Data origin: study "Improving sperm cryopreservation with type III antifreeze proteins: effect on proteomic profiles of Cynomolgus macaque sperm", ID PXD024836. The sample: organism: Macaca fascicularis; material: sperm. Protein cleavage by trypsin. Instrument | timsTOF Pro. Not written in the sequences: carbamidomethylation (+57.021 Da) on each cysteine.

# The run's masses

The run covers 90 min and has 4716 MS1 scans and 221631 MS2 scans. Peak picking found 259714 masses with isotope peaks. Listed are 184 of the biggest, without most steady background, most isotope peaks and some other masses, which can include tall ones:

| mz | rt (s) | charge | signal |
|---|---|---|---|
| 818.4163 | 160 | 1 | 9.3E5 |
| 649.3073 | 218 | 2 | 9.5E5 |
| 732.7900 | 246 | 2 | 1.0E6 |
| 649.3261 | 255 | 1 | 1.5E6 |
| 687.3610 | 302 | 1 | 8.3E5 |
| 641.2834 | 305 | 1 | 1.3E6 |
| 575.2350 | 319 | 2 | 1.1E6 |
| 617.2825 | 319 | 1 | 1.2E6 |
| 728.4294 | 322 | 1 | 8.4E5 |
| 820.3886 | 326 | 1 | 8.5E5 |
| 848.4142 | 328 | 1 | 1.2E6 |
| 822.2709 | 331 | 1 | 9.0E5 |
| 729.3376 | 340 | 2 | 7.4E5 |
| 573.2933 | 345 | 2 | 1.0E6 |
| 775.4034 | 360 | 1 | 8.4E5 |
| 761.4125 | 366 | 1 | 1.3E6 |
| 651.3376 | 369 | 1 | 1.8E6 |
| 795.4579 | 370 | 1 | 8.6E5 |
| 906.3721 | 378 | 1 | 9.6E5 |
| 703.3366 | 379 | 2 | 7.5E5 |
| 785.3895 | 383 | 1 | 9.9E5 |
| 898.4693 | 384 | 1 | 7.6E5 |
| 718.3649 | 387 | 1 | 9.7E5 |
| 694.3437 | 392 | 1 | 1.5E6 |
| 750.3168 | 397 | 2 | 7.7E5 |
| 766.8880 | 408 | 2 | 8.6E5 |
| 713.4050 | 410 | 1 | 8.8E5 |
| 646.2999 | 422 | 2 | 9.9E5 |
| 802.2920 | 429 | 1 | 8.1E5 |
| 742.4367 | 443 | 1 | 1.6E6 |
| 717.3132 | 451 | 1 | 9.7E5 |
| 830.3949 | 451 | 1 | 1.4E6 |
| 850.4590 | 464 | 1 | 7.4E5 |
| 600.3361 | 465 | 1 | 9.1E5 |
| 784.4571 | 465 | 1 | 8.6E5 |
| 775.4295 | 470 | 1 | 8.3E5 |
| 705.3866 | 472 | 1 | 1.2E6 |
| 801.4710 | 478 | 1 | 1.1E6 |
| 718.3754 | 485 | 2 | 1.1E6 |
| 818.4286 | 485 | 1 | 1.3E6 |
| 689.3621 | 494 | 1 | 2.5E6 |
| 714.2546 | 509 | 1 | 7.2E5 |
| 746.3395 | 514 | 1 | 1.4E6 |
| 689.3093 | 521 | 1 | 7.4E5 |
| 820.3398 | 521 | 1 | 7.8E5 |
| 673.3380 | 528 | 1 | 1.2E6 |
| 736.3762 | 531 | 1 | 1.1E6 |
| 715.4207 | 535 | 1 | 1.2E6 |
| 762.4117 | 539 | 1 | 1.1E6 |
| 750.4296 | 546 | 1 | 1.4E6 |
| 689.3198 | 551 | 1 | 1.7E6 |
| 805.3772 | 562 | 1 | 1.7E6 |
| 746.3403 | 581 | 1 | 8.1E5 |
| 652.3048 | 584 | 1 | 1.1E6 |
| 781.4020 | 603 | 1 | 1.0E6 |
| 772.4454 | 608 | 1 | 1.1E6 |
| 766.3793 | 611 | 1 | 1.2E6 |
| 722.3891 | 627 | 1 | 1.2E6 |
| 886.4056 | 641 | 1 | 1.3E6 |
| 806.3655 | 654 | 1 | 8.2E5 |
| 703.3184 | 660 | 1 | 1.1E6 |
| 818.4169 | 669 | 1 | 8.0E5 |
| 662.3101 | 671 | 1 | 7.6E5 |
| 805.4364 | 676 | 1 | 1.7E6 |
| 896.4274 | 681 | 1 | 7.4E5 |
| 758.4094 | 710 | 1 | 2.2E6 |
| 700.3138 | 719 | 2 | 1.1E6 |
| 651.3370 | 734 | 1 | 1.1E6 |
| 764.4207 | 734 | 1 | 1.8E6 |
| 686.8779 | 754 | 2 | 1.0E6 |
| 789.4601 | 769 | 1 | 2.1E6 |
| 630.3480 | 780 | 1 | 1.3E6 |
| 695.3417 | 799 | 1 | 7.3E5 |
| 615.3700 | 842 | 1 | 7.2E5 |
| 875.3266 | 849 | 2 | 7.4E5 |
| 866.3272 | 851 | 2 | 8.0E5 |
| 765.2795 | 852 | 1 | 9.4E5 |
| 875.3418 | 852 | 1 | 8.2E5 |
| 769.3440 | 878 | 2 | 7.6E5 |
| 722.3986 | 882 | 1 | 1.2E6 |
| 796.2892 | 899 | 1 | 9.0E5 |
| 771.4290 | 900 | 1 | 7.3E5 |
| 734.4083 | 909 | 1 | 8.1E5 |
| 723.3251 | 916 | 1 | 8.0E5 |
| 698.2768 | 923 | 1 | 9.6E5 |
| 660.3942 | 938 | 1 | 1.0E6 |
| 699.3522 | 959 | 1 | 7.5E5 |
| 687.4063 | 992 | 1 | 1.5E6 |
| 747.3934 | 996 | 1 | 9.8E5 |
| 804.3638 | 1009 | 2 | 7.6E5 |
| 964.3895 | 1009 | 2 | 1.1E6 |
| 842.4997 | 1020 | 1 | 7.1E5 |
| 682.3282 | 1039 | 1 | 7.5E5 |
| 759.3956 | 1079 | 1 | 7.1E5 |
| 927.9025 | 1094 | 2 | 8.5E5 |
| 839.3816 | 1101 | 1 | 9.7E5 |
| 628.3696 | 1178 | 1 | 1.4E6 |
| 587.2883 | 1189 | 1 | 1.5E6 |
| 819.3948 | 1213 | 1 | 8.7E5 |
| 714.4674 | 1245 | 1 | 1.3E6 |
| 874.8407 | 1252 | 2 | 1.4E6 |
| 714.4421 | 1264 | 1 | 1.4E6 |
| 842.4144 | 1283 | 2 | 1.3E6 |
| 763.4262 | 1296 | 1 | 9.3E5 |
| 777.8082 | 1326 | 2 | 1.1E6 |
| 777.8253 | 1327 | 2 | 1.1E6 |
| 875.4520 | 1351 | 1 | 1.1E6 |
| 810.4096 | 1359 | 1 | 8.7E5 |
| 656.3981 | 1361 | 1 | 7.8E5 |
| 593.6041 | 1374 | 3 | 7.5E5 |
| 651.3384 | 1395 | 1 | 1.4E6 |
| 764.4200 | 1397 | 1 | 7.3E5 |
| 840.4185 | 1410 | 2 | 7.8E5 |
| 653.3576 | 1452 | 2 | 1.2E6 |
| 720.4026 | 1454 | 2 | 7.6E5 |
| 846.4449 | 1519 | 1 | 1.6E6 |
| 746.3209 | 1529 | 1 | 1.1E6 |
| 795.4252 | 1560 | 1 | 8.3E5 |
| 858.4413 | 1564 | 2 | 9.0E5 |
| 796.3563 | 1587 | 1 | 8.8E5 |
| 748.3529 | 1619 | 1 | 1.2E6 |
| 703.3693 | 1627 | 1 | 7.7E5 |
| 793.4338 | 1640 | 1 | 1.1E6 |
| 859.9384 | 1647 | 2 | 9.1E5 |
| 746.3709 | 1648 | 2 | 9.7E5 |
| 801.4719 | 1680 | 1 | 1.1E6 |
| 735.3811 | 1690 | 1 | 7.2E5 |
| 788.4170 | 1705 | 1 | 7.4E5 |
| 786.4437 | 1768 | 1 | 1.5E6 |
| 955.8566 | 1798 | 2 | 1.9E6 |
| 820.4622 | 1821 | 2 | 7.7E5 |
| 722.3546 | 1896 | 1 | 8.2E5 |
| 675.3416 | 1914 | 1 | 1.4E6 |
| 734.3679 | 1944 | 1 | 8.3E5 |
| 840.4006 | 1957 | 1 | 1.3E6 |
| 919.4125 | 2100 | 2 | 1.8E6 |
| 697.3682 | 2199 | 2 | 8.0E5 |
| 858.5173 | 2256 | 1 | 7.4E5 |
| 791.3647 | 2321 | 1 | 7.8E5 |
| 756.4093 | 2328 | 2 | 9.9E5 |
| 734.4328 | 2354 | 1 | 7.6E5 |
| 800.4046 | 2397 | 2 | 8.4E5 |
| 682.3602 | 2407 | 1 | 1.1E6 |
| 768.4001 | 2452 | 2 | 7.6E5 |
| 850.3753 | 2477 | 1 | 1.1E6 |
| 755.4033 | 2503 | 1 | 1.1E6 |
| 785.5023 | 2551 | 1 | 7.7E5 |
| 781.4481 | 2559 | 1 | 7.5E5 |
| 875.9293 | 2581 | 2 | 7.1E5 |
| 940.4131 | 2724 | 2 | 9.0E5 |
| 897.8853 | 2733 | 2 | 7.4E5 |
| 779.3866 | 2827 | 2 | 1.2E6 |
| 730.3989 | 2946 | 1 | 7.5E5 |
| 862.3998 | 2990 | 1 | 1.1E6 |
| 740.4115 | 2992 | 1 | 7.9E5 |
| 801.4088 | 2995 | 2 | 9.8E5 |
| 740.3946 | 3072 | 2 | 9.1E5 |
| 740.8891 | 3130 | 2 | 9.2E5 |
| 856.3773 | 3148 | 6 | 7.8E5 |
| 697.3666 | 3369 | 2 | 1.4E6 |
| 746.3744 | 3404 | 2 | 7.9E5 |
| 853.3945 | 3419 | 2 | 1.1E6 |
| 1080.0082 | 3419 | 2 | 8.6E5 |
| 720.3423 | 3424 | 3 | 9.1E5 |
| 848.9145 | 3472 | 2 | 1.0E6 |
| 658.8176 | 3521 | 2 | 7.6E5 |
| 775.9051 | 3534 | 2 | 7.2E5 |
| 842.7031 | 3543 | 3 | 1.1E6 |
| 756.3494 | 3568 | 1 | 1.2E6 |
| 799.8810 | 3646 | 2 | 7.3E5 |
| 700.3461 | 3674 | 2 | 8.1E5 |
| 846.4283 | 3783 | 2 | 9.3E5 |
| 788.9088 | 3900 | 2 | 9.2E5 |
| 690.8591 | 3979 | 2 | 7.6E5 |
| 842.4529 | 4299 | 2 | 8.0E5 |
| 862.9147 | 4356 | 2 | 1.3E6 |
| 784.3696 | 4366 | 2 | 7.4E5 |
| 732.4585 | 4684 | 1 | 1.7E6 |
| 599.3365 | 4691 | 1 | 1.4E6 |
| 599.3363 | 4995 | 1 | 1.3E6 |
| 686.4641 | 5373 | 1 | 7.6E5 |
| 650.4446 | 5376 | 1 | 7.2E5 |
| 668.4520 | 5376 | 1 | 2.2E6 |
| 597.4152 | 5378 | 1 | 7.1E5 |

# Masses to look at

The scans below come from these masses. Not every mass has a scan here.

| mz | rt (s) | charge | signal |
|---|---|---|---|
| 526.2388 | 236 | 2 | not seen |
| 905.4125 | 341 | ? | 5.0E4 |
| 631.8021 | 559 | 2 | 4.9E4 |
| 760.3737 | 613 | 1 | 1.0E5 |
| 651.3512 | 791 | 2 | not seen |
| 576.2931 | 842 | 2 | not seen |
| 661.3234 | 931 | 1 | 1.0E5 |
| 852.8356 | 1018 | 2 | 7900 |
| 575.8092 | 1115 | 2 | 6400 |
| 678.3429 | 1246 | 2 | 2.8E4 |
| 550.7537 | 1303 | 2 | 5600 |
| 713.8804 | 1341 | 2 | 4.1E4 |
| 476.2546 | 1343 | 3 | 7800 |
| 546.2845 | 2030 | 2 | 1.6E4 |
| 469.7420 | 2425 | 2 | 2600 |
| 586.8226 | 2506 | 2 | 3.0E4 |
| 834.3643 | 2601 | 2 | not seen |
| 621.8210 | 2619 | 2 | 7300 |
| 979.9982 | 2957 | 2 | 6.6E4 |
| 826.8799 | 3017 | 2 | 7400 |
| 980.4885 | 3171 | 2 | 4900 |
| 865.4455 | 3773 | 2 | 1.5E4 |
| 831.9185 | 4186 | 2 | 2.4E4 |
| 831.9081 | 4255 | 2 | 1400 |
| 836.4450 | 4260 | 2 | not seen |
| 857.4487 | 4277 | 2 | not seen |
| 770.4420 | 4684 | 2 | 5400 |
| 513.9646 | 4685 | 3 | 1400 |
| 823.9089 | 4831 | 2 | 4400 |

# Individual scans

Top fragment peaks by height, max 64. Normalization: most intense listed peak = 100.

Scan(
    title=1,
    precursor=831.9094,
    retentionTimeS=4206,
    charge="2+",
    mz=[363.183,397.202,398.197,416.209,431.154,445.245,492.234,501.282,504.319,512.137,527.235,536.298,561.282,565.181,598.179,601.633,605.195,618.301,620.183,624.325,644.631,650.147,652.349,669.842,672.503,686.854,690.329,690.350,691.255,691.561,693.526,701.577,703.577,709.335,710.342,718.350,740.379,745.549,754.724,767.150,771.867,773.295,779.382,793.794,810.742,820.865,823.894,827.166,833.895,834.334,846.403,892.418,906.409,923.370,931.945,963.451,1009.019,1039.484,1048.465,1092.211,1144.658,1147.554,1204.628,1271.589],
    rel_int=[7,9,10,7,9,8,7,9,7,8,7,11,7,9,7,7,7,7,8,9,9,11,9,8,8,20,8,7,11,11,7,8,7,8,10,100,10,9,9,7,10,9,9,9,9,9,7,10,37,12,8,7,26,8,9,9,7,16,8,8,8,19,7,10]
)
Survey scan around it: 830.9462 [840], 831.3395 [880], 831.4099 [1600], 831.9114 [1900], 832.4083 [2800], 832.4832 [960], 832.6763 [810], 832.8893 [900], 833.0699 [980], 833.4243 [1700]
Sequences that fit:
1) NLPADLFNSVM[+15.9949]NVGR (70%)
Annotation: y4 445.245, y8 892.418, y9 1039.484, y13²⁺ 718.350, b6 624.325, y13-H2O²⁺ 709.335, internal LPAD 397.202

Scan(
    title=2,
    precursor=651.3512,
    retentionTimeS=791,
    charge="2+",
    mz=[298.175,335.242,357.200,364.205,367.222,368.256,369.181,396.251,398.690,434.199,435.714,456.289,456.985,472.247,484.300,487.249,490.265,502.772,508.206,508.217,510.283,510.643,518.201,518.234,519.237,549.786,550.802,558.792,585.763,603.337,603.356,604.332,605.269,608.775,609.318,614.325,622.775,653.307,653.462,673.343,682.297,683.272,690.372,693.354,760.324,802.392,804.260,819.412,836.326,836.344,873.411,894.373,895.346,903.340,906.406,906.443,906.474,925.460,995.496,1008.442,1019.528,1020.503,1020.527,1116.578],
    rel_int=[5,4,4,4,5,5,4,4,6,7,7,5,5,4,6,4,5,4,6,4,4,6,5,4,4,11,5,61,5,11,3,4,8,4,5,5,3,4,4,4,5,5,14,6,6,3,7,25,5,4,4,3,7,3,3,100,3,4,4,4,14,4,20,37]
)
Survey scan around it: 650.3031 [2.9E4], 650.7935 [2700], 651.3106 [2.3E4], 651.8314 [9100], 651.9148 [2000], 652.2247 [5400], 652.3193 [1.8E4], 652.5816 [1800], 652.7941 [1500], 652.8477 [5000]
Sequences that fit:
1) GKPISESLESVR (99%)
Annotation: y5 603.337, y6 690.372, y7 819.412, y8 906.443, y9 1019.528, y10 1116.578, y10²⁺ 558.792, y4-H2O 472.247, y6-NH3 673.343, y7-NH3 802.392, y10-H2O²⁺ 549.786, y11-NH3²⁺ 614.325, internal PIS 298.175

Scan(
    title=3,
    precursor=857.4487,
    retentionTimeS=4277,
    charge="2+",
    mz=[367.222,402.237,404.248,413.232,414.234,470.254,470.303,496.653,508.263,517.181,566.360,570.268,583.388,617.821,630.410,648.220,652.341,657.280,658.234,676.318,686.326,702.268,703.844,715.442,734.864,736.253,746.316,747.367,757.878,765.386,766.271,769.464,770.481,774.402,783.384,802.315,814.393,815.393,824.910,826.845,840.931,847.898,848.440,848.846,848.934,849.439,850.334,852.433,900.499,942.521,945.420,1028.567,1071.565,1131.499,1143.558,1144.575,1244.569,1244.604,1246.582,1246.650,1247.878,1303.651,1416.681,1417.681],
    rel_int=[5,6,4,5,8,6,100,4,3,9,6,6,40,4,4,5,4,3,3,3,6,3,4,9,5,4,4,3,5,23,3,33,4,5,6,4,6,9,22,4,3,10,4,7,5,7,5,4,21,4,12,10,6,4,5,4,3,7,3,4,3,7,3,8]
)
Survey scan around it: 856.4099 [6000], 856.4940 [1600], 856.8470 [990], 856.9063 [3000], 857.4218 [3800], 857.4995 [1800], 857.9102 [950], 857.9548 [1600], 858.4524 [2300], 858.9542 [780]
Sequences that fit:
1) AILDGTDQMWLPVVR (99%)
Annotation: y4 470.303, y5 583.388, y6 769.464, y7 900.499, y8 1028.567, y12 1416.681, y13²⁺ 765.386, b4 413.232, b5 470.254, b7 686.326, b8 814.393, b9 945.420, b10 1131.499, b11 1244.604, y5-NH3 566.360, p-H2O²⁺ 848.440, p-NH3²⁺ 848.934, p-NH3²⁺ iso1 849.439

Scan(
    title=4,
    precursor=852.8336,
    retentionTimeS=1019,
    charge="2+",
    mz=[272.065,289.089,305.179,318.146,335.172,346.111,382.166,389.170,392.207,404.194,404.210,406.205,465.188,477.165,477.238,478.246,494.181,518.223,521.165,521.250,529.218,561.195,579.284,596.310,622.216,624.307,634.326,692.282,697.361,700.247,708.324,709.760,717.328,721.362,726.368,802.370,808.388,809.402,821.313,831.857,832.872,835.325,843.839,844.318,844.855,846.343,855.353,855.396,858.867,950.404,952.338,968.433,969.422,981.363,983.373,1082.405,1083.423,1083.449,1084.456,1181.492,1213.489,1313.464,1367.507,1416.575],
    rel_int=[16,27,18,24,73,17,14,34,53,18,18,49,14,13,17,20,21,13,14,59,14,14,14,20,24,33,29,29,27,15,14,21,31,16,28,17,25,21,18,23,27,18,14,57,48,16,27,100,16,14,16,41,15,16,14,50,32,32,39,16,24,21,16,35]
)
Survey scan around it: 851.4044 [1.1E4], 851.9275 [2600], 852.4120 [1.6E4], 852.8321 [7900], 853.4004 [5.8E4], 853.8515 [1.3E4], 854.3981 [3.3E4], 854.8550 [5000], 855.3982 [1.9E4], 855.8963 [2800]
Sequences that fit:
1) CQGFEDCSSIESSAK (99%)
Annotation: y3 305.179, y4 392.207, y5 521.250, y6 634.326, y7 721.362, y8 808.388, y9 968.433, y10 1083.449, y13 1416.575, b2 289.089, b3 346.111, b5 622.216, b11 1313.464, y9-H2O 950.404, b2-NH3 272.065, p-H2O²⁺ 843.839, p-NH3²⁺ 844.318, y10 iso1 1084.456

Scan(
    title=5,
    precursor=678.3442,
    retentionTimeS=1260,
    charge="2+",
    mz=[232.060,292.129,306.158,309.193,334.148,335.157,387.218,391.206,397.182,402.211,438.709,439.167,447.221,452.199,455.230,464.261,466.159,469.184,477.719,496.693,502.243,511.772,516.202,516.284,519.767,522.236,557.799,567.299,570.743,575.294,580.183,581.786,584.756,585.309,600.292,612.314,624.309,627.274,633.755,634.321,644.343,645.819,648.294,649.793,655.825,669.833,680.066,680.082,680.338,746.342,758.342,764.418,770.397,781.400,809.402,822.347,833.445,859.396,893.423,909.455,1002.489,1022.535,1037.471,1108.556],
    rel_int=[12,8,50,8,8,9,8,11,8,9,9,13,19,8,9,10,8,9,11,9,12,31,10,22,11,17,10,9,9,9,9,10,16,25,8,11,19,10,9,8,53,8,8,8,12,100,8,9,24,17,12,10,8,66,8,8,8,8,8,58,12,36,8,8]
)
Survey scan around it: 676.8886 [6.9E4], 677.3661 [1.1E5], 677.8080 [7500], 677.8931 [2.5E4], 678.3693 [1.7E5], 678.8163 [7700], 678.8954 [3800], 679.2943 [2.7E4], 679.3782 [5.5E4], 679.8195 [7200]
Sequences that fit:
1) WFIQHQGNLGR (99%)
Annotation: y5 516.284, y6 644.343, y7 781.400, y7²⁺ 391.206, y8 909.455, y8²⁺ 455.230, y9 1022.535, y9²⁺ 511.772, y10²⁺ 585.309, b2 334.148, b4 575.294, a2 306.158, p-NH3²⁺ 669.833

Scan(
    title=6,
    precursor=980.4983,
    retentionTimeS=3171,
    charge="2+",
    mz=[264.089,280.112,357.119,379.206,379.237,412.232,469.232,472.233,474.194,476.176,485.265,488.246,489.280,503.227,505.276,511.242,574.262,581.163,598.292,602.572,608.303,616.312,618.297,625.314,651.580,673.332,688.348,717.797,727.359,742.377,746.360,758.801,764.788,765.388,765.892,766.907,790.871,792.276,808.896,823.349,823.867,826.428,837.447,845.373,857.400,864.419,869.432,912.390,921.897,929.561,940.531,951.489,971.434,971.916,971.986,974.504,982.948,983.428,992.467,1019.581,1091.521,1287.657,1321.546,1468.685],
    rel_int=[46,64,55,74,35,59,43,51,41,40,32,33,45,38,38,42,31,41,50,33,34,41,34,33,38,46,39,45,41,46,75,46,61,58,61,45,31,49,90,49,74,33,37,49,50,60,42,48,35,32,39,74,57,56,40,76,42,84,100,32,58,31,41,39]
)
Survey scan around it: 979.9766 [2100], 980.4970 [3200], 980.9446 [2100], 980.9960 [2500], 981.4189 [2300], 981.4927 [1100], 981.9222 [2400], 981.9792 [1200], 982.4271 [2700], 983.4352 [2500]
Sequences that fit:
1) MLVSGQGPVVEN[+0.9840]AQGLGFR (35%)
2) MLVSGQGPVVENAQ[+0.9840]GLGFR (20%)
Annotation, taking the likeliest candidate: y3 379.206, y9 992.467, y10 1091.521, y12 1287.657, y15²⁺ 765.388, y16²⁺ 808.896, b5 488.246, b6 616.312, b7 673.332, b9 869.432, b15 1468.685, b6-H2O 598.292, b10-NH3 951.489, p-NH3²⁺ 971.986, y15²⁺ iso1 765.892

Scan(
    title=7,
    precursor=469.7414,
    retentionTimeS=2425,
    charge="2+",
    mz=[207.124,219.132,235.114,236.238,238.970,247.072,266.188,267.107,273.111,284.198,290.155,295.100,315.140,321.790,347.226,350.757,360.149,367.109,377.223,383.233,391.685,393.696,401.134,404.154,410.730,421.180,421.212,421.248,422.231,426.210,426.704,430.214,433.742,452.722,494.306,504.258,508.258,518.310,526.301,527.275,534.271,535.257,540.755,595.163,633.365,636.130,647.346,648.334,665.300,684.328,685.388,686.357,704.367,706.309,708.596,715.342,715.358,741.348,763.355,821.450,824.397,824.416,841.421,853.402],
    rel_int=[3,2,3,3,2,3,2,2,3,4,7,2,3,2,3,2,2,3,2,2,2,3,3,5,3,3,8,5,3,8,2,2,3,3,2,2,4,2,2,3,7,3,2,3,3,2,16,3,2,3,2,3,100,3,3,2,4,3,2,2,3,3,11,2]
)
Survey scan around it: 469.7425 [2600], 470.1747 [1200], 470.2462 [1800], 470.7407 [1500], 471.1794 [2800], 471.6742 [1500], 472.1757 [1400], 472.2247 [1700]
Sequences that fit:
1) PHGLIMDR (99%)
Annotation: y3 421.180, y4 534.271, y5 647.346, y6 704.367, y7 841.421, y7²⁺ 421.212, b2 235.114, b5 518.310, y2-NH3 273.111, y3-NH3 404.154, y6-H2O 686.357, y7-NH3 824.416, a2 207.124, internal MD 247.072, internal HGLI 421.248

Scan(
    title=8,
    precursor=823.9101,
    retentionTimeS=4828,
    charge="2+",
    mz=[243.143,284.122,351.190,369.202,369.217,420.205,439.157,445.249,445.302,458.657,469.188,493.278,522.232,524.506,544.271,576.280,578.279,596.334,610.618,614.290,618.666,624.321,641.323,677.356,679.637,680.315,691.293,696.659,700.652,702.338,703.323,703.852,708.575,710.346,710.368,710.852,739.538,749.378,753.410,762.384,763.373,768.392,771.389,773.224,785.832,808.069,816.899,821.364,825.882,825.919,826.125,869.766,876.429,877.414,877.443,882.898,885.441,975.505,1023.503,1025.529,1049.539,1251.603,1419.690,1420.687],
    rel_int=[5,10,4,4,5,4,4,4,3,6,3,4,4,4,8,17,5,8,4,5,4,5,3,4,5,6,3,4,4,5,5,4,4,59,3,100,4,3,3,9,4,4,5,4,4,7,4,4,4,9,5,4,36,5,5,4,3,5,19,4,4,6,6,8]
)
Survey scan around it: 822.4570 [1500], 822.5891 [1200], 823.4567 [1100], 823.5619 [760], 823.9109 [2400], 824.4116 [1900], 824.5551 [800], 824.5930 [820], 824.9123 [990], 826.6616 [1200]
Sequences that fit:
1) NLPADLFNSVMNVGR (90%)
Annotation: y4 445.249, y5 576.280, y7 762.384, y8 876.429, y9 1023.503, y11 1251.603, y13 1419.690, y13²⁺ 710.346, b6 624.321, b7 771.389, b8 885.441, a6 596.334, internal PAD 284.122, internal PADLF 544.271, y13²⁺ iso1 710.852, y13 iso1 1420.687

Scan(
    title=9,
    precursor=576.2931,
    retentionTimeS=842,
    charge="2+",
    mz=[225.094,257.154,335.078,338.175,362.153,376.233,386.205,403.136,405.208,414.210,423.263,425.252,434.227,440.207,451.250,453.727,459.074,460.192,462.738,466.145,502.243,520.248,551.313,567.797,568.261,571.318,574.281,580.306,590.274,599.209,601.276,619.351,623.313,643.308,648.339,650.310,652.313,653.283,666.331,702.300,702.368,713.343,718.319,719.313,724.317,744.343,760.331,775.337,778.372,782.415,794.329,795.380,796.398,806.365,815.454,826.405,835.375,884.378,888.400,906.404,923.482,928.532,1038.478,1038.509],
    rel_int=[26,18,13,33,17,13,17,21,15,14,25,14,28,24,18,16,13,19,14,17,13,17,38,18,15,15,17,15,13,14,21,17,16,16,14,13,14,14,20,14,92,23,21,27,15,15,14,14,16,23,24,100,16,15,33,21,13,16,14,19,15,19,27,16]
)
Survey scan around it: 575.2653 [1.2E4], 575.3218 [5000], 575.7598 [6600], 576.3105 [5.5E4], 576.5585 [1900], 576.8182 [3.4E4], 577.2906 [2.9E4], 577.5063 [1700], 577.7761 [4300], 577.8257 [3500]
Sequences that fit:
1) LDKEDTGFVK (99%)
Annotation: y5 551.313, y6 666.331, y7 795.380, y8 923.482, y9 1038.509, b5 601.276, b8 906.404, y6-H2O 648.339, y7-NH3 778.372, y8-NH3²⁺ 453.727, b8-H2O 888.400, p-NH3²⁺ 567.797, internal TGFV 405.208

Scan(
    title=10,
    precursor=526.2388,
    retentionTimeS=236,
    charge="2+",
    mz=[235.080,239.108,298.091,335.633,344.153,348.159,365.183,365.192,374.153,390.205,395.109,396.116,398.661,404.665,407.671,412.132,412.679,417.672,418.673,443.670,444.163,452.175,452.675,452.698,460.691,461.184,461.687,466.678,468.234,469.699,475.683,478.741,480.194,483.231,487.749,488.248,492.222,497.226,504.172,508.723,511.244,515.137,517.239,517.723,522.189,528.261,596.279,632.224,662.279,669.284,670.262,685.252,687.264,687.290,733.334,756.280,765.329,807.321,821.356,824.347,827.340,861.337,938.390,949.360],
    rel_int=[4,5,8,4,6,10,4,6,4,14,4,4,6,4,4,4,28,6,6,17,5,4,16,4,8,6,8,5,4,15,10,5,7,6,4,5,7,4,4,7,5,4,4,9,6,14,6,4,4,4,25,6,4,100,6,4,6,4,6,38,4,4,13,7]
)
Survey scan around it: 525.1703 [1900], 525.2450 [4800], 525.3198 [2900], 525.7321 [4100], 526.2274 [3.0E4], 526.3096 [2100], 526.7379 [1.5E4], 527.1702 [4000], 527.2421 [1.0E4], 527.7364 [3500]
Sequences that fit:
1) INHCHTNR (95%)
Annotation: y3 390.205, y5 687.290, y5²⁺ 344.153, y6 824.347, y6²⁺ 412.679, y7 938.390, y7²⁺ 469.699, b3 365.192, b5 662.279, y5-H2O 669.284, y5-NH3 670.262, y5-NH3²⁺ 335.633, y6-NH3 807.321, y7-H2O²⁺ 460.691, y7-NH3²⁺ 461.184, b3-NH3 348.159, p-H2O²⁺ 517.239, p-NH3²⁺ 517.723, internal HC 298.091, internal NHC 412.132

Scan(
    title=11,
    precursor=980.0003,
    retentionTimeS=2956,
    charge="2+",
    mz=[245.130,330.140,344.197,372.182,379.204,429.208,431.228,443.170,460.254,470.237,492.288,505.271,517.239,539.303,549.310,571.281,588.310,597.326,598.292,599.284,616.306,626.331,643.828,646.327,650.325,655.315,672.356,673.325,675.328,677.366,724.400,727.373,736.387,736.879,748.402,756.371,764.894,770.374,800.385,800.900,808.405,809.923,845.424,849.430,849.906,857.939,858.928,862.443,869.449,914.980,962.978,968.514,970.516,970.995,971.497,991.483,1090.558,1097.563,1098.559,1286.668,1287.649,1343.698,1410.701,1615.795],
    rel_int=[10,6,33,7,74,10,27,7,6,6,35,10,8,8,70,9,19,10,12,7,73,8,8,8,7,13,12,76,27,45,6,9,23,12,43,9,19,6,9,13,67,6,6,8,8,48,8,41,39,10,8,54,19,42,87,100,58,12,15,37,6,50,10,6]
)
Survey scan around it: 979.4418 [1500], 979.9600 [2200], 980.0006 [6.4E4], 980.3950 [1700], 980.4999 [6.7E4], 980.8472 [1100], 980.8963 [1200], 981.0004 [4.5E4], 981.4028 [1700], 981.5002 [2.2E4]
Sequences that fit:
1) MLVSGQGPVVENAQGLGFR (99%)
Annotation: y3 379.204, y4 492.288, y5 549.310, y6 677.366, y7 748.402, y8 862.443, y9 991.483, y10 1090.558, y12 1286.668, y12²⁺ 643.828, y13 1343.698, y13²⁺ 672.356, y14²⁺ 736.387, y15²⁺ 764.894, y16 1615.795, y16²⁺ 808.405, y17²⁺ 857.939, b2 245.130, b3 344.197, b4 431.228, b6 616.306, b7 673.325, b8 770.374, b9 869.449, b10 968.514, b11 1097.563, b14 1410.701, y8-NH3 845.424, y14-H2O²⁺ 727.373, y15-NH3²⁺ 756.371, y17-NH3²⁺ 849.430, b5-H2O 470.237, b6-H2O 598.292, b6-NH3 599.284, b7-H2O 655.315, a6 588.310, p-H2O²⁺ 970.995, p-NH3²⁺ 971.497, internal SGQG 330.140, internal VSGQ 372.182, b11 iso1 1098.559

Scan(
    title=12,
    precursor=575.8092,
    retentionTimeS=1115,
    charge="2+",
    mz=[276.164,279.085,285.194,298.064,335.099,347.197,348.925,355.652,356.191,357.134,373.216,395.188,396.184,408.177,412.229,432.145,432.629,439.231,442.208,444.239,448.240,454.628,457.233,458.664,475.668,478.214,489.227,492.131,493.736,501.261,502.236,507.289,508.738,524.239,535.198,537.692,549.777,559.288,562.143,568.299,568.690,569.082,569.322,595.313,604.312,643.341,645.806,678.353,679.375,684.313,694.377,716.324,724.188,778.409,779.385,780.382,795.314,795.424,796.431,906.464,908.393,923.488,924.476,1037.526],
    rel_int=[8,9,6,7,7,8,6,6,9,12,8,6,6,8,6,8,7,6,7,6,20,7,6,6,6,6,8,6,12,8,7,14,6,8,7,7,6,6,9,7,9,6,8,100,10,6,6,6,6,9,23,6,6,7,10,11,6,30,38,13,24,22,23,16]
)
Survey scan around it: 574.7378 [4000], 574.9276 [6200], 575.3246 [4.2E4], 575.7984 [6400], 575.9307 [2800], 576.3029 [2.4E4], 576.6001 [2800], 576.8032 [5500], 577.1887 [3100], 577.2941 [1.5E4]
Sequences that fit:
1) LNQTVFTATR (99%)
Annotation: y2 276.164, y3 347.197, y4 448.240, y5 595.313, y6 694.377, y7 795.424, y8 923.488, y9 1037.526, b3 356.191, b4 457.233, y7-NH3 778.409, y8-NH3 906.464, b4-H2O 439.231

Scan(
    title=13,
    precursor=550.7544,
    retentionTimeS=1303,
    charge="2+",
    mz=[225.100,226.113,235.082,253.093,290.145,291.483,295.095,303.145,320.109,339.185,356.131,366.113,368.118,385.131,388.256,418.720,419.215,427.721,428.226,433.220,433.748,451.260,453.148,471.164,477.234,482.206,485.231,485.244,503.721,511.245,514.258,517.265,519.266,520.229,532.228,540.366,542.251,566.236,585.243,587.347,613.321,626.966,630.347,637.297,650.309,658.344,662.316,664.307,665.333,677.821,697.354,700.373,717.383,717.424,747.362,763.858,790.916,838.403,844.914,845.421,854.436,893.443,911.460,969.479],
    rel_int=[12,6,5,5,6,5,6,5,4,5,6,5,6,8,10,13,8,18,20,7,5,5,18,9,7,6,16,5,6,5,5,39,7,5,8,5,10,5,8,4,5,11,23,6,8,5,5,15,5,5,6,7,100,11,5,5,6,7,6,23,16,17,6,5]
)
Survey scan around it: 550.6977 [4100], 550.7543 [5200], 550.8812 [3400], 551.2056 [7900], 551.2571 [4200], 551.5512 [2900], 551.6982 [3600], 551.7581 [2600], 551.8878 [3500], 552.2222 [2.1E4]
Sequences that fit:
1) MDHSILNDR (99%)
Annotation: y2 290.145, y4 517.265, y5 630.347, y6 717.383, y7 854.436, y7²⁺ 427.721, y8 969.479, y8²⁺ 485.244, b4 471.164, y5-NH3 613.321, y6-NH3 700.373, y7-H2O²⁺ 418.720, y7-NH3²⁺ 419.215, b3-H2O 366.113, b4-H2O 453.148, b5-H2O 566.236, a3 356.131, p-NH3²⁺ 542.251, internal DH 253.093, internal HSIL 451.260

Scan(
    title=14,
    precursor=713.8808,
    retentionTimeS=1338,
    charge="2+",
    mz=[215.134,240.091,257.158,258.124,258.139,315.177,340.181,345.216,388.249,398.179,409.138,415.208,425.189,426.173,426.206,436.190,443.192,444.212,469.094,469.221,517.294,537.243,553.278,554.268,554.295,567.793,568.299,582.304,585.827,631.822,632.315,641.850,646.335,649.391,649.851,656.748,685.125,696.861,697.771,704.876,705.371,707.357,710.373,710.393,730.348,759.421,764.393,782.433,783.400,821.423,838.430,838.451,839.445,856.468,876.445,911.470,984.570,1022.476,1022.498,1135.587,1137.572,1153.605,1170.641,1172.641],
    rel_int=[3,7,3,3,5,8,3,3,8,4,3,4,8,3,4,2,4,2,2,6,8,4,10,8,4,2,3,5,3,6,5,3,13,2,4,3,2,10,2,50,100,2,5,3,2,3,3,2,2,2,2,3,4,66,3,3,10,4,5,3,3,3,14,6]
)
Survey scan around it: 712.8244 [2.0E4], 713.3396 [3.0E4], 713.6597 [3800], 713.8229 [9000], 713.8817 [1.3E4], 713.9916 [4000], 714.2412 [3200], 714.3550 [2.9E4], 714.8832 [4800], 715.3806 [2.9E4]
Sequences that fit:
1) QQWKPIEELQK (99%)
Annotation: y3 388.249, y4 517.294, y5 646.335, y6 759.421, y7 856.468, y8 984.570, y9 1170.641, y9²⁺ 585.827, y10²⁺ 649.851, b3 443.192, y2-H2O 257.158, y2-NH3 258.139, y7-H2O 838.451, y7-NH3 839.445, y9-NH3 1153.605, b3-H2O 425.189, b3-NH3 426.173, b4-H2O 553.278, b4-NH3 554.268, b6-NH3 764.393, b8-NH3 1022.498, b9-NH3 1135.587, b9-H2O²⁺ 567.793, b10-H2O²⁺ 631.822, b10-NH3²⁺ 632.315, a3 415.208, p-H2O²⁺ 704.876, p-NH3²⁺ 705.371, internal WK 315.177, internal PIE 340.181, internal PIEE 469.221, internal PIEEL 582.304, b9-H2O²⁺ iso1 568.299

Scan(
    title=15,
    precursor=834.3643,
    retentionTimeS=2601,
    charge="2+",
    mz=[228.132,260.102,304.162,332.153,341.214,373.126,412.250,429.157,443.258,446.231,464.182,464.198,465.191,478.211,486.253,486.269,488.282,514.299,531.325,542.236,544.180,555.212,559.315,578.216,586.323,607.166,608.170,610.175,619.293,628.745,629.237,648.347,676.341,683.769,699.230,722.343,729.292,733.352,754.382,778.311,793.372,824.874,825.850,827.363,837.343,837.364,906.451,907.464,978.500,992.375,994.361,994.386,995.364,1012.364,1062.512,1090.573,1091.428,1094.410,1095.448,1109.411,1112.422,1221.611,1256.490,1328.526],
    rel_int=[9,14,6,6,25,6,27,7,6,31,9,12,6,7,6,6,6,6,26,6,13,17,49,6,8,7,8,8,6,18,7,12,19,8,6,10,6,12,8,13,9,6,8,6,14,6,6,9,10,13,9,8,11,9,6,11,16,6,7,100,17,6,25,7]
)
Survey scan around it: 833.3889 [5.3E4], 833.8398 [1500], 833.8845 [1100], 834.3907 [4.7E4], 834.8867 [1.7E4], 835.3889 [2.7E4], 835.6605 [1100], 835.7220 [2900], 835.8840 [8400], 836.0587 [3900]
Sequences that fit:
1) LNIAFPSDEDMCQK (90%)
Annotation: y8 1012.364, y9 1109.411, y9²⁺ 555.212, y10 1256.490, y10²⁺ 628.745, b2 228.132, b3 341.214, b4 412.250, b5 559.315, y8-H2O 994.361, a5 531.325, p-NH3²⁺ 825.850, internal PSDE 429.157, y8-H2O iso1 995.364

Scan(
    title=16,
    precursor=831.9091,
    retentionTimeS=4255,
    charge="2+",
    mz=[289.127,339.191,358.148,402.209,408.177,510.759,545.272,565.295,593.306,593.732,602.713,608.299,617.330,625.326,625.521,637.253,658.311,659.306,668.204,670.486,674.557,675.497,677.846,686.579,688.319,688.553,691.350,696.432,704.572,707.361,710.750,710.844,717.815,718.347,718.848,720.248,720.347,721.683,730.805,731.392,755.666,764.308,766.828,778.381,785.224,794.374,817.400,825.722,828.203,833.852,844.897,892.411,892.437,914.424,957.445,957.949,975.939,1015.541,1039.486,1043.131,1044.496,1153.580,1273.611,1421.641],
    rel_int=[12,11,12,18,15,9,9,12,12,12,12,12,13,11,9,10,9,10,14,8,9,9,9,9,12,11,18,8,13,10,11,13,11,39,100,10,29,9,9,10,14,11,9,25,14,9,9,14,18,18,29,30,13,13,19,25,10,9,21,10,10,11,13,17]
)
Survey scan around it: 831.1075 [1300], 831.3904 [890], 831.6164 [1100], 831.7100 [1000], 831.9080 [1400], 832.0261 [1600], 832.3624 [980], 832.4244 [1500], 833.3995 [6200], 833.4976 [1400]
Against scan 8, the neutral mass is about 16.00 Da heavier. Shifted by that mass, divided by the ion's charge: scan 8's y7 to 778.381, y9 to 1039.486, y13²⁺ to 718.347.
Sequences that fit:
1) NLPADLFNSVM[+15.9949]NVGR (90%)
Annotation: y6 691.350, y7 778.381, y9 1039.486, y13²⁺ 718.347

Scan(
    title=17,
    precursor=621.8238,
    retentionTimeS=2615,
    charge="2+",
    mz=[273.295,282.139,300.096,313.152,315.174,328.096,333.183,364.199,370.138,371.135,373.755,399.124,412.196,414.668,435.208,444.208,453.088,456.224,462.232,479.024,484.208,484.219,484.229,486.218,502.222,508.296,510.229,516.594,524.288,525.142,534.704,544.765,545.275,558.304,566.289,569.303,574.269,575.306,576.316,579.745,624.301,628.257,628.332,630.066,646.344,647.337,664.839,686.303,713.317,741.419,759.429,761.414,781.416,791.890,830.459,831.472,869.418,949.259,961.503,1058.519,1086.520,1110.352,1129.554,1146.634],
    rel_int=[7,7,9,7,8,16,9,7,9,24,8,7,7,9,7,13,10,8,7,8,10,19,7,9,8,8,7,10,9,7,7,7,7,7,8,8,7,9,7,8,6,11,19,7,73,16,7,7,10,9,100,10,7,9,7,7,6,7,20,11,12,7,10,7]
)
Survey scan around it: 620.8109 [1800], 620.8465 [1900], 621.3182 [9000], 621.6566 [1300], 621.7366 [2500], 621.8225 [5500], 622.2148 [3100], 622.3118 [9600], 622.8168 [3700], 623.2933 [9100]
Sequences that fit:
1) LAD[-18.0106]MALALESAR (90%)
Annotation: y3 333.183, y4 462.232, y5 575.306, y6 646.344, y7 759.429, y8 830.459, y9 961.503, y10 1058.519, y11 1129.554, b3 282.139, b5 484.219, b8 781.416, y3-H2O 315.174, y4-H2O 444.208, y6-H2O 628.332, y7-H2O 741.419, a5 456.224, internal AD[-18.0106]M 300.096, internal AD[-18.0106]MA 371.135

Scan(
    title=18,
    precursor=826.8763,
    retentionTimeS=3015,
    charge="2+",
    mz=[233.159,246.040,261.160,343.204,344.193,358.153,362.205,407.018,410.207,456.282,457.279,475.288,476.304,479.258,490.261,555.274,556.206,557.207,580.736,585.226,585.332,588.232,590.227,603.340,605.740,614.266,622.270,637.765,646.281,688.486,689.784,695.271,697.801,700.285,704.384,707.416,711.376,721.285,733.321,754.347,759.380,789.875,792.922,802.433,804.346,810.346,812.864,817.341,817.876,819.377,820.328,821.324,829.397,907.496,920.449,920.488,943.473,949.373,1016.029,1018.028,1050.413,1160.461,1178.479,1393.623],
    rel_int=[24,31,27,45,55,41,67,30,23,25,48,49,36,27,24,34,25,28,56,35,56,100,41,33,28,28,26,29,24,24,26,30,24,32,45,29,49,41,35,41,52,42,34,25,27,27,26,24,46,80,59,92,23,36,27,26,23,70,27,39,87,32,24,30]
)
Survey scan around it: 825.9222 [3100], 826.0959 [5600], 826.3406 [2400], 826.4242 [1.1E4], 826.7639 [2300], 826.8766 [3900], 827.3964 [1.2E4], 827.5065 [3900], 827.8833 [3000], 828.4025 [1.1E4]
Sequences that fit:
1) FLTLQTETMETMAH (99%)
Annotation: y3 358.153, y5 588.232, y7 820.328, y8 949.373, y9 1050.413, y10 1178.479, y11²⁺ 646.281, b2 261.160, b3 362.205, b4 475.288, b5 603.340, b6 704.384, y10-H2O 1160.461, y10-H2O²⁺ 580.736, y11-NH3²⁺ 637.765, b3-H2O 344.193, b4-H2O 457.279, b5-H2O 585.332, a2 233.159, p-H2O²⁺ 817.876, internal LTLQ 456.282

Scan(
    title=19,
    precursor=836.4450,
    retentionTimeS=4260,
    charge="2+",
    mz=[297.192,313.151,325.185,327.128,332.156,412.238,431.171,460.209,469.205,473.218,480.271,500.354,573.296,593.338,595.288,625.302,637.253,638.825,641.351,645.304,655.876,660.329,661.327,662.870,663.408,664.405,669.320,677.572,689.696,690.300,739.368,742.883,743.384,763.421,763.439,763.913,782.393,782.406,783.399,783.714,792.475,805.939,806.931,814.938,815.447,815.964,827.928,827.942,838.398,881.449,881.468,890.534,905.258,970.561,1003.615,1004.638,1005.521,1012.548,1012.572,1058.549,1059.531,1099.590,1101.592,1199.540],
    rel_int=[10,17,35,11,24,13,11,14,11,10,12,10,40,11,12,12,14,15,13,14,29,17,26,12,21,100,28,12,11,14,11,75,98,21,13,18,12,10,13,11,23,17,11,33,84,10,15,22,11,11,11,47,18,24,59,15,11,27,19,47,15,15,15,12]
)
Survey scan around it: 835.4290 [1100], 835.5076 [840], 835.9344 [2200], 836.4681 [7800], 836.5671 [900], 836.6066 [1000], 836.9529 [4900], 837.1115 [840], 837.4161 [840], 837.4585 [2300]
Sequences that fit: no peptide assigned

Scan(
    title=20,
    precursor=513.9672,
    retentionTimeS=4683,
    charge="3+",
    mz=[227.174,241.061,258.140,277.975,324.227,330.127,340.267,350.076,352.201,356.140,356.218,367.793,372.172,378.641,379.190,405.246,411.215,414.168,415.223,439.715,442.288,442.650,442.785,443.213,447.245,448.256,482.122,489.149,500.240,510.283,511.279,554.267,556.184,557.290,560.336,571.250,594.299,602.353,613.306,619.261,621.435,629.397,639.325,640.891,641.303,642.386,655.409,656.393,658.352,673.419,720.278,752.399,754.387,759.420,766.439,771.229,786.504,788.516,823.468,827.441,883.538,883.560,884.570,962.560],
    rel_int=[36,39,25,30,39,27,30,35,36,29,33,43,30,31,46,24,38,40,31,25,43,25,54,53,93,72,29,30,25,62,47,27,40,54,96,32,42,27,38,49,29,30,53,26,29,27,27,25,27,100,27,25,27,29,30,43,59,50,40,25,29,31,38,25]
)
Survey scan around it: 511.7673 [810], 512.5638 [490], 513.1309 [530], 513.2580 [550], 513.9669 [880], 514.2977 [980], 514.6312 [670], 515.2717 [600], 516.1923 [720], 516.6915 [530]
Sequences that fit:
1) LAEELTPLILATQK (85%)
Annotation: y4 447.245, y5 560.336, y6 673.419, y7 786.504, y8 883.560, y8²⁺ 442.288, b4 443.213, b7 754.387, y2-NH3 258.140, y6-H2O 655.409, y6-NH3 656.393, b6-H2O 639.325, b9-H2O 962.560, internal PLI 324.227, internal AEE 330.127, internal EEL 372.172

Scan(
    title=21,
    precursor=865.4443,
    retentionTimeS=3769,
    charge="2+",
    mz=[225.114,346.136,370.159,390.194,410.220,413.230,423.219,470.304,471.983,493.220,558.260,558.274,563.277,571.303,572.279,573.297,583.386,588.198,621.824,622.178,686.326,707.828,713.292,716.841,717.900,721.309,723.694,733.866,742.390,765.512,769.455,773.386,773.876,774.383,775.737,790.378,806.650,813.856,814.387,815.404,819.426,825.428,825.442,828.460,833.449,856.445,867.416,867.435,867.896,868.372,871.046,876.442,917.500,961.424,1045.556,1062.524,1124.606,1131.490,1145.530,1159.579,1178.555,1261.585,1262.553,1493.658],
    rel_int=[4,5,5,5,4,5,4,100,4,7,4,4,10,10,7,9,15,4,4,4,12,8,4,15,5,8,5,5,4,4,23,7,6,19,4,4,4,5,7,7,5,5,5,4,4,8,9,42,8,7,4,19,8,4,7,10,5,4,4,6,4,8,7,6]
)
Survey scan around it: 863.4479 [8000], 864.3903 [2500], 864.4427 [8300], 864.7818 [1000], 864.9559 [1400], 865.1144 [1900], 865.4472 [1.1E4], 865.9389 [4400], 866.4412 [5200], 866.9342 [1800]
Compared with scan 3, the neutral mass is about 15.99 Da heavier. Shared peaks include scan 3's b7, b8, y4 and y5. Shifted by that mass, divided by the ion's charge: scan 3's b9 to 961.424, y13²⁺ to 773.386.
Sequences that fit:
1) AILDGTDQM[+15.9949]WLPVVR (99%)
Annotation: y4 470.304, y5 583.386, y9 1159.579, y12²⁺ 716.841, y13²⁺ 773.386, b6 571.303, b7 686.326, b8 814.387, b9 961.424

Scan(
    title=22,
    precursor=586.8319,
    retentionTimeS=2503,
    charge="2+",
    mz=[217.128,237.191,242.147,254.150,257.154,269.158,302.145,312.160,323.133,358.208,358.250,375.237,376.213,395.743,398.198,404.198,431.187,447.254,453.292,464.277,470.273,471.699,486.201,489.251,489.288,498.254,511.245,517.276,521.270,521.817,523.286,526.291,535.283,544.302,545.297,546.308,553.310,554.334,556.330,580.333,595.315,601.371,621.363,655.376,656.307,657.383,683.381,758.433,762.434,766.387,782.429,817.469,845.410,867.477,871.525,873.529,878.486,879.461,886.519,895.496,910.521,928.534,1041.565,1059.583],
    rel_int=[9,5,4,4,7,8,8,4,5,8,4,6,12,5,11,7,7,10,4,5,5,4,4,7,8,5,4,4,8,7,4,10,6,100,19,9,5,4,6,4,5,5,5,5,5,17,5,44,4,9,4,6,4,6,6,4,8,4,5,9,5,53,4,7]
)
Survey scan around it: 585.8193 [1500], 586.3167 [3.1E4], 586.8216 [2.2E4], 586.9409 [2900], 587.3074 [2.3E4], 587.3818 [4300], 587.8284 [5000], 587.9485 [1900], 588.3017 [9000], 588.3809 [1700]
Sequences that fit:
1) LMGITLPATQK (99%)
Annotation: y3 376.213, y4 447.254, y5 544.302, y6 657.383, y7 758.433, y8 871.525, y9 928.534, y10 1059.583, b3 302.145, y3-H2O 358.208, y5-H2O 526.291, y9-H2O 910.521, y10-H2O 1041.565, internal PATQ 398.198

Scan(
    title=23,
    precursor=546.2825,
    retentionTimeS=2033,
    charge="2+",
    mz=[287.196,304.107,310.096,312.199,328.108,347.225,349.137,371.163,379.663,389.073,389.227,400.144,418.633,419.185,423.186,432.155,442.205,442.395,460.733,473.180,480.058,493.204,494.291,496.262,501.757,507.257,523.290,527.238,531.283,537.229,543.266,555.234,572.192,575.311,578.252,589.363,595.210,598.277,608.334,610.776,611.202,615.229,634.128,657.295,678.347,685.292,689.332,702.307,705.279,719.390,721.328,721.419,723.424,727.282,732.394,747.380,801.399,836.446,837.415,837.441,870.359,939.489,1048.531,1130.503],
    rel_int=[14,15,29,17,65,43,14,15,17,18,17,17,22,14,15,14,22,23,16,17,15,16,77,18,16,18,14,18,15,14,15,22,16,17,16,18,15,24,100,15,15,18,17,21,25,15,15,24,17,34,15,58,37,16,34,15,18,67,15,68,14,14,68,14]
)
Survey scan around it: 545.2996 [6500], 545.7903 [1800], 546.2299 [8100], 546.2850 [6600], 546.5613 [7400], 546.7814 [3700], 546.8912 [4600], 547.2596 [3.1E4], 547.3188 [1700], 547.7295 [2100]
Sequences that fit:
1) AT[-18.0106]TDLNFSLK (45%)
2) ATT[-18.0106]DLNFSLK (45%)
Annotation, taking the likeliest candidate: y3 347.225, y4 494.291, y5 608.334, y6 721.419, y7 836.446, b6 598.277, y8-NH3²⁺ 460.733, y9-H2O²⁺ 501.757

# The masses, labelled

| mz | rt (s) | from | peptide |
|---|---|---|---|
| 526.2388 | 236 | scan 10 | INHCHTNR |
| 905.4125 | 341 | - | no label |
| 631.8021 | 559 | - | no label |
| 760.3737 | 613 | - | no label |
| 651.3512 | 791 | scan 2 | GKPISESLESVR |
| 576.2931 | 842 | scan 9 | LDKEDTGFVK |
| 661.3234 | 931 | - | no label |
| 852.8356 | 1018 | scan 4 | CQGFEDCSSIESSAK |
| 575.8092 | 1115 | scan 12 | LNQTVFTATR |
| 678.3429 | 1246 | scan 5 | WFIQHQGNLGR |
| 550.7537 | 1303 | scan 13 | MDHSILNDR |
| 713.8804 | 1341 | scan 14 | QQWKPIEELQK |
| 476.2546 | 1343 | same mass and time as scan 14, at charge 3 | QQWKPIEELQK |
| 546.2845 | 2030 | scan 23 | AT[-18.0106]TDLNFSLK (site uncertain) |
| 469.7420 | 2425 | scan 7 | PHGLIMDR |
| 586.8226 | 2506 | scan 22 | LMGITLPATQK |
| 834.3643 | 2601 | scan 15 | LNIAFPSDEDMCQK |
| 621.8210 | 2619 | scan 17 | LAD[-18.0106]MALALESAR |
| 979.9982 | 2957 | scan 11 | MLVSGQGPVVENAQGLGFR |
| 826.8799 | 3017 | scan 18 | FLTLQTETMETMAH |
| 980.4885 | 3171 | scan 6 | MLVSGQGPVVEN[+0.9840]AQGLGFR (only a guess) |
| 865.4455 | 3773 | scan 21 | AILDGTDQM[+15.9949]WLPVVR |
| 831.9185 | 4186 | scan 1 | NLPADLFNSVM[+15.9949]NVGR (uncertain) |
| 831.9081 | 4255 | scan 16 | NLPADLFNSVM[+15.9949]NVGR |
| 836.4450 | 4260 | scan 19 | no label |
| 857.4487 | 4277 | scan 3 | AILDGTDQMWLPVVR |
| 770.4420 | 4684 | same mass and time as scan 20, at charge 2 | LAEELTPLILATQK |
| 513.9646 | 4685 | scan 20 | LAEELTPLILATQK |
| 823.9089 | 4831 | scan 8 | NLPADLFNSVMNVGR |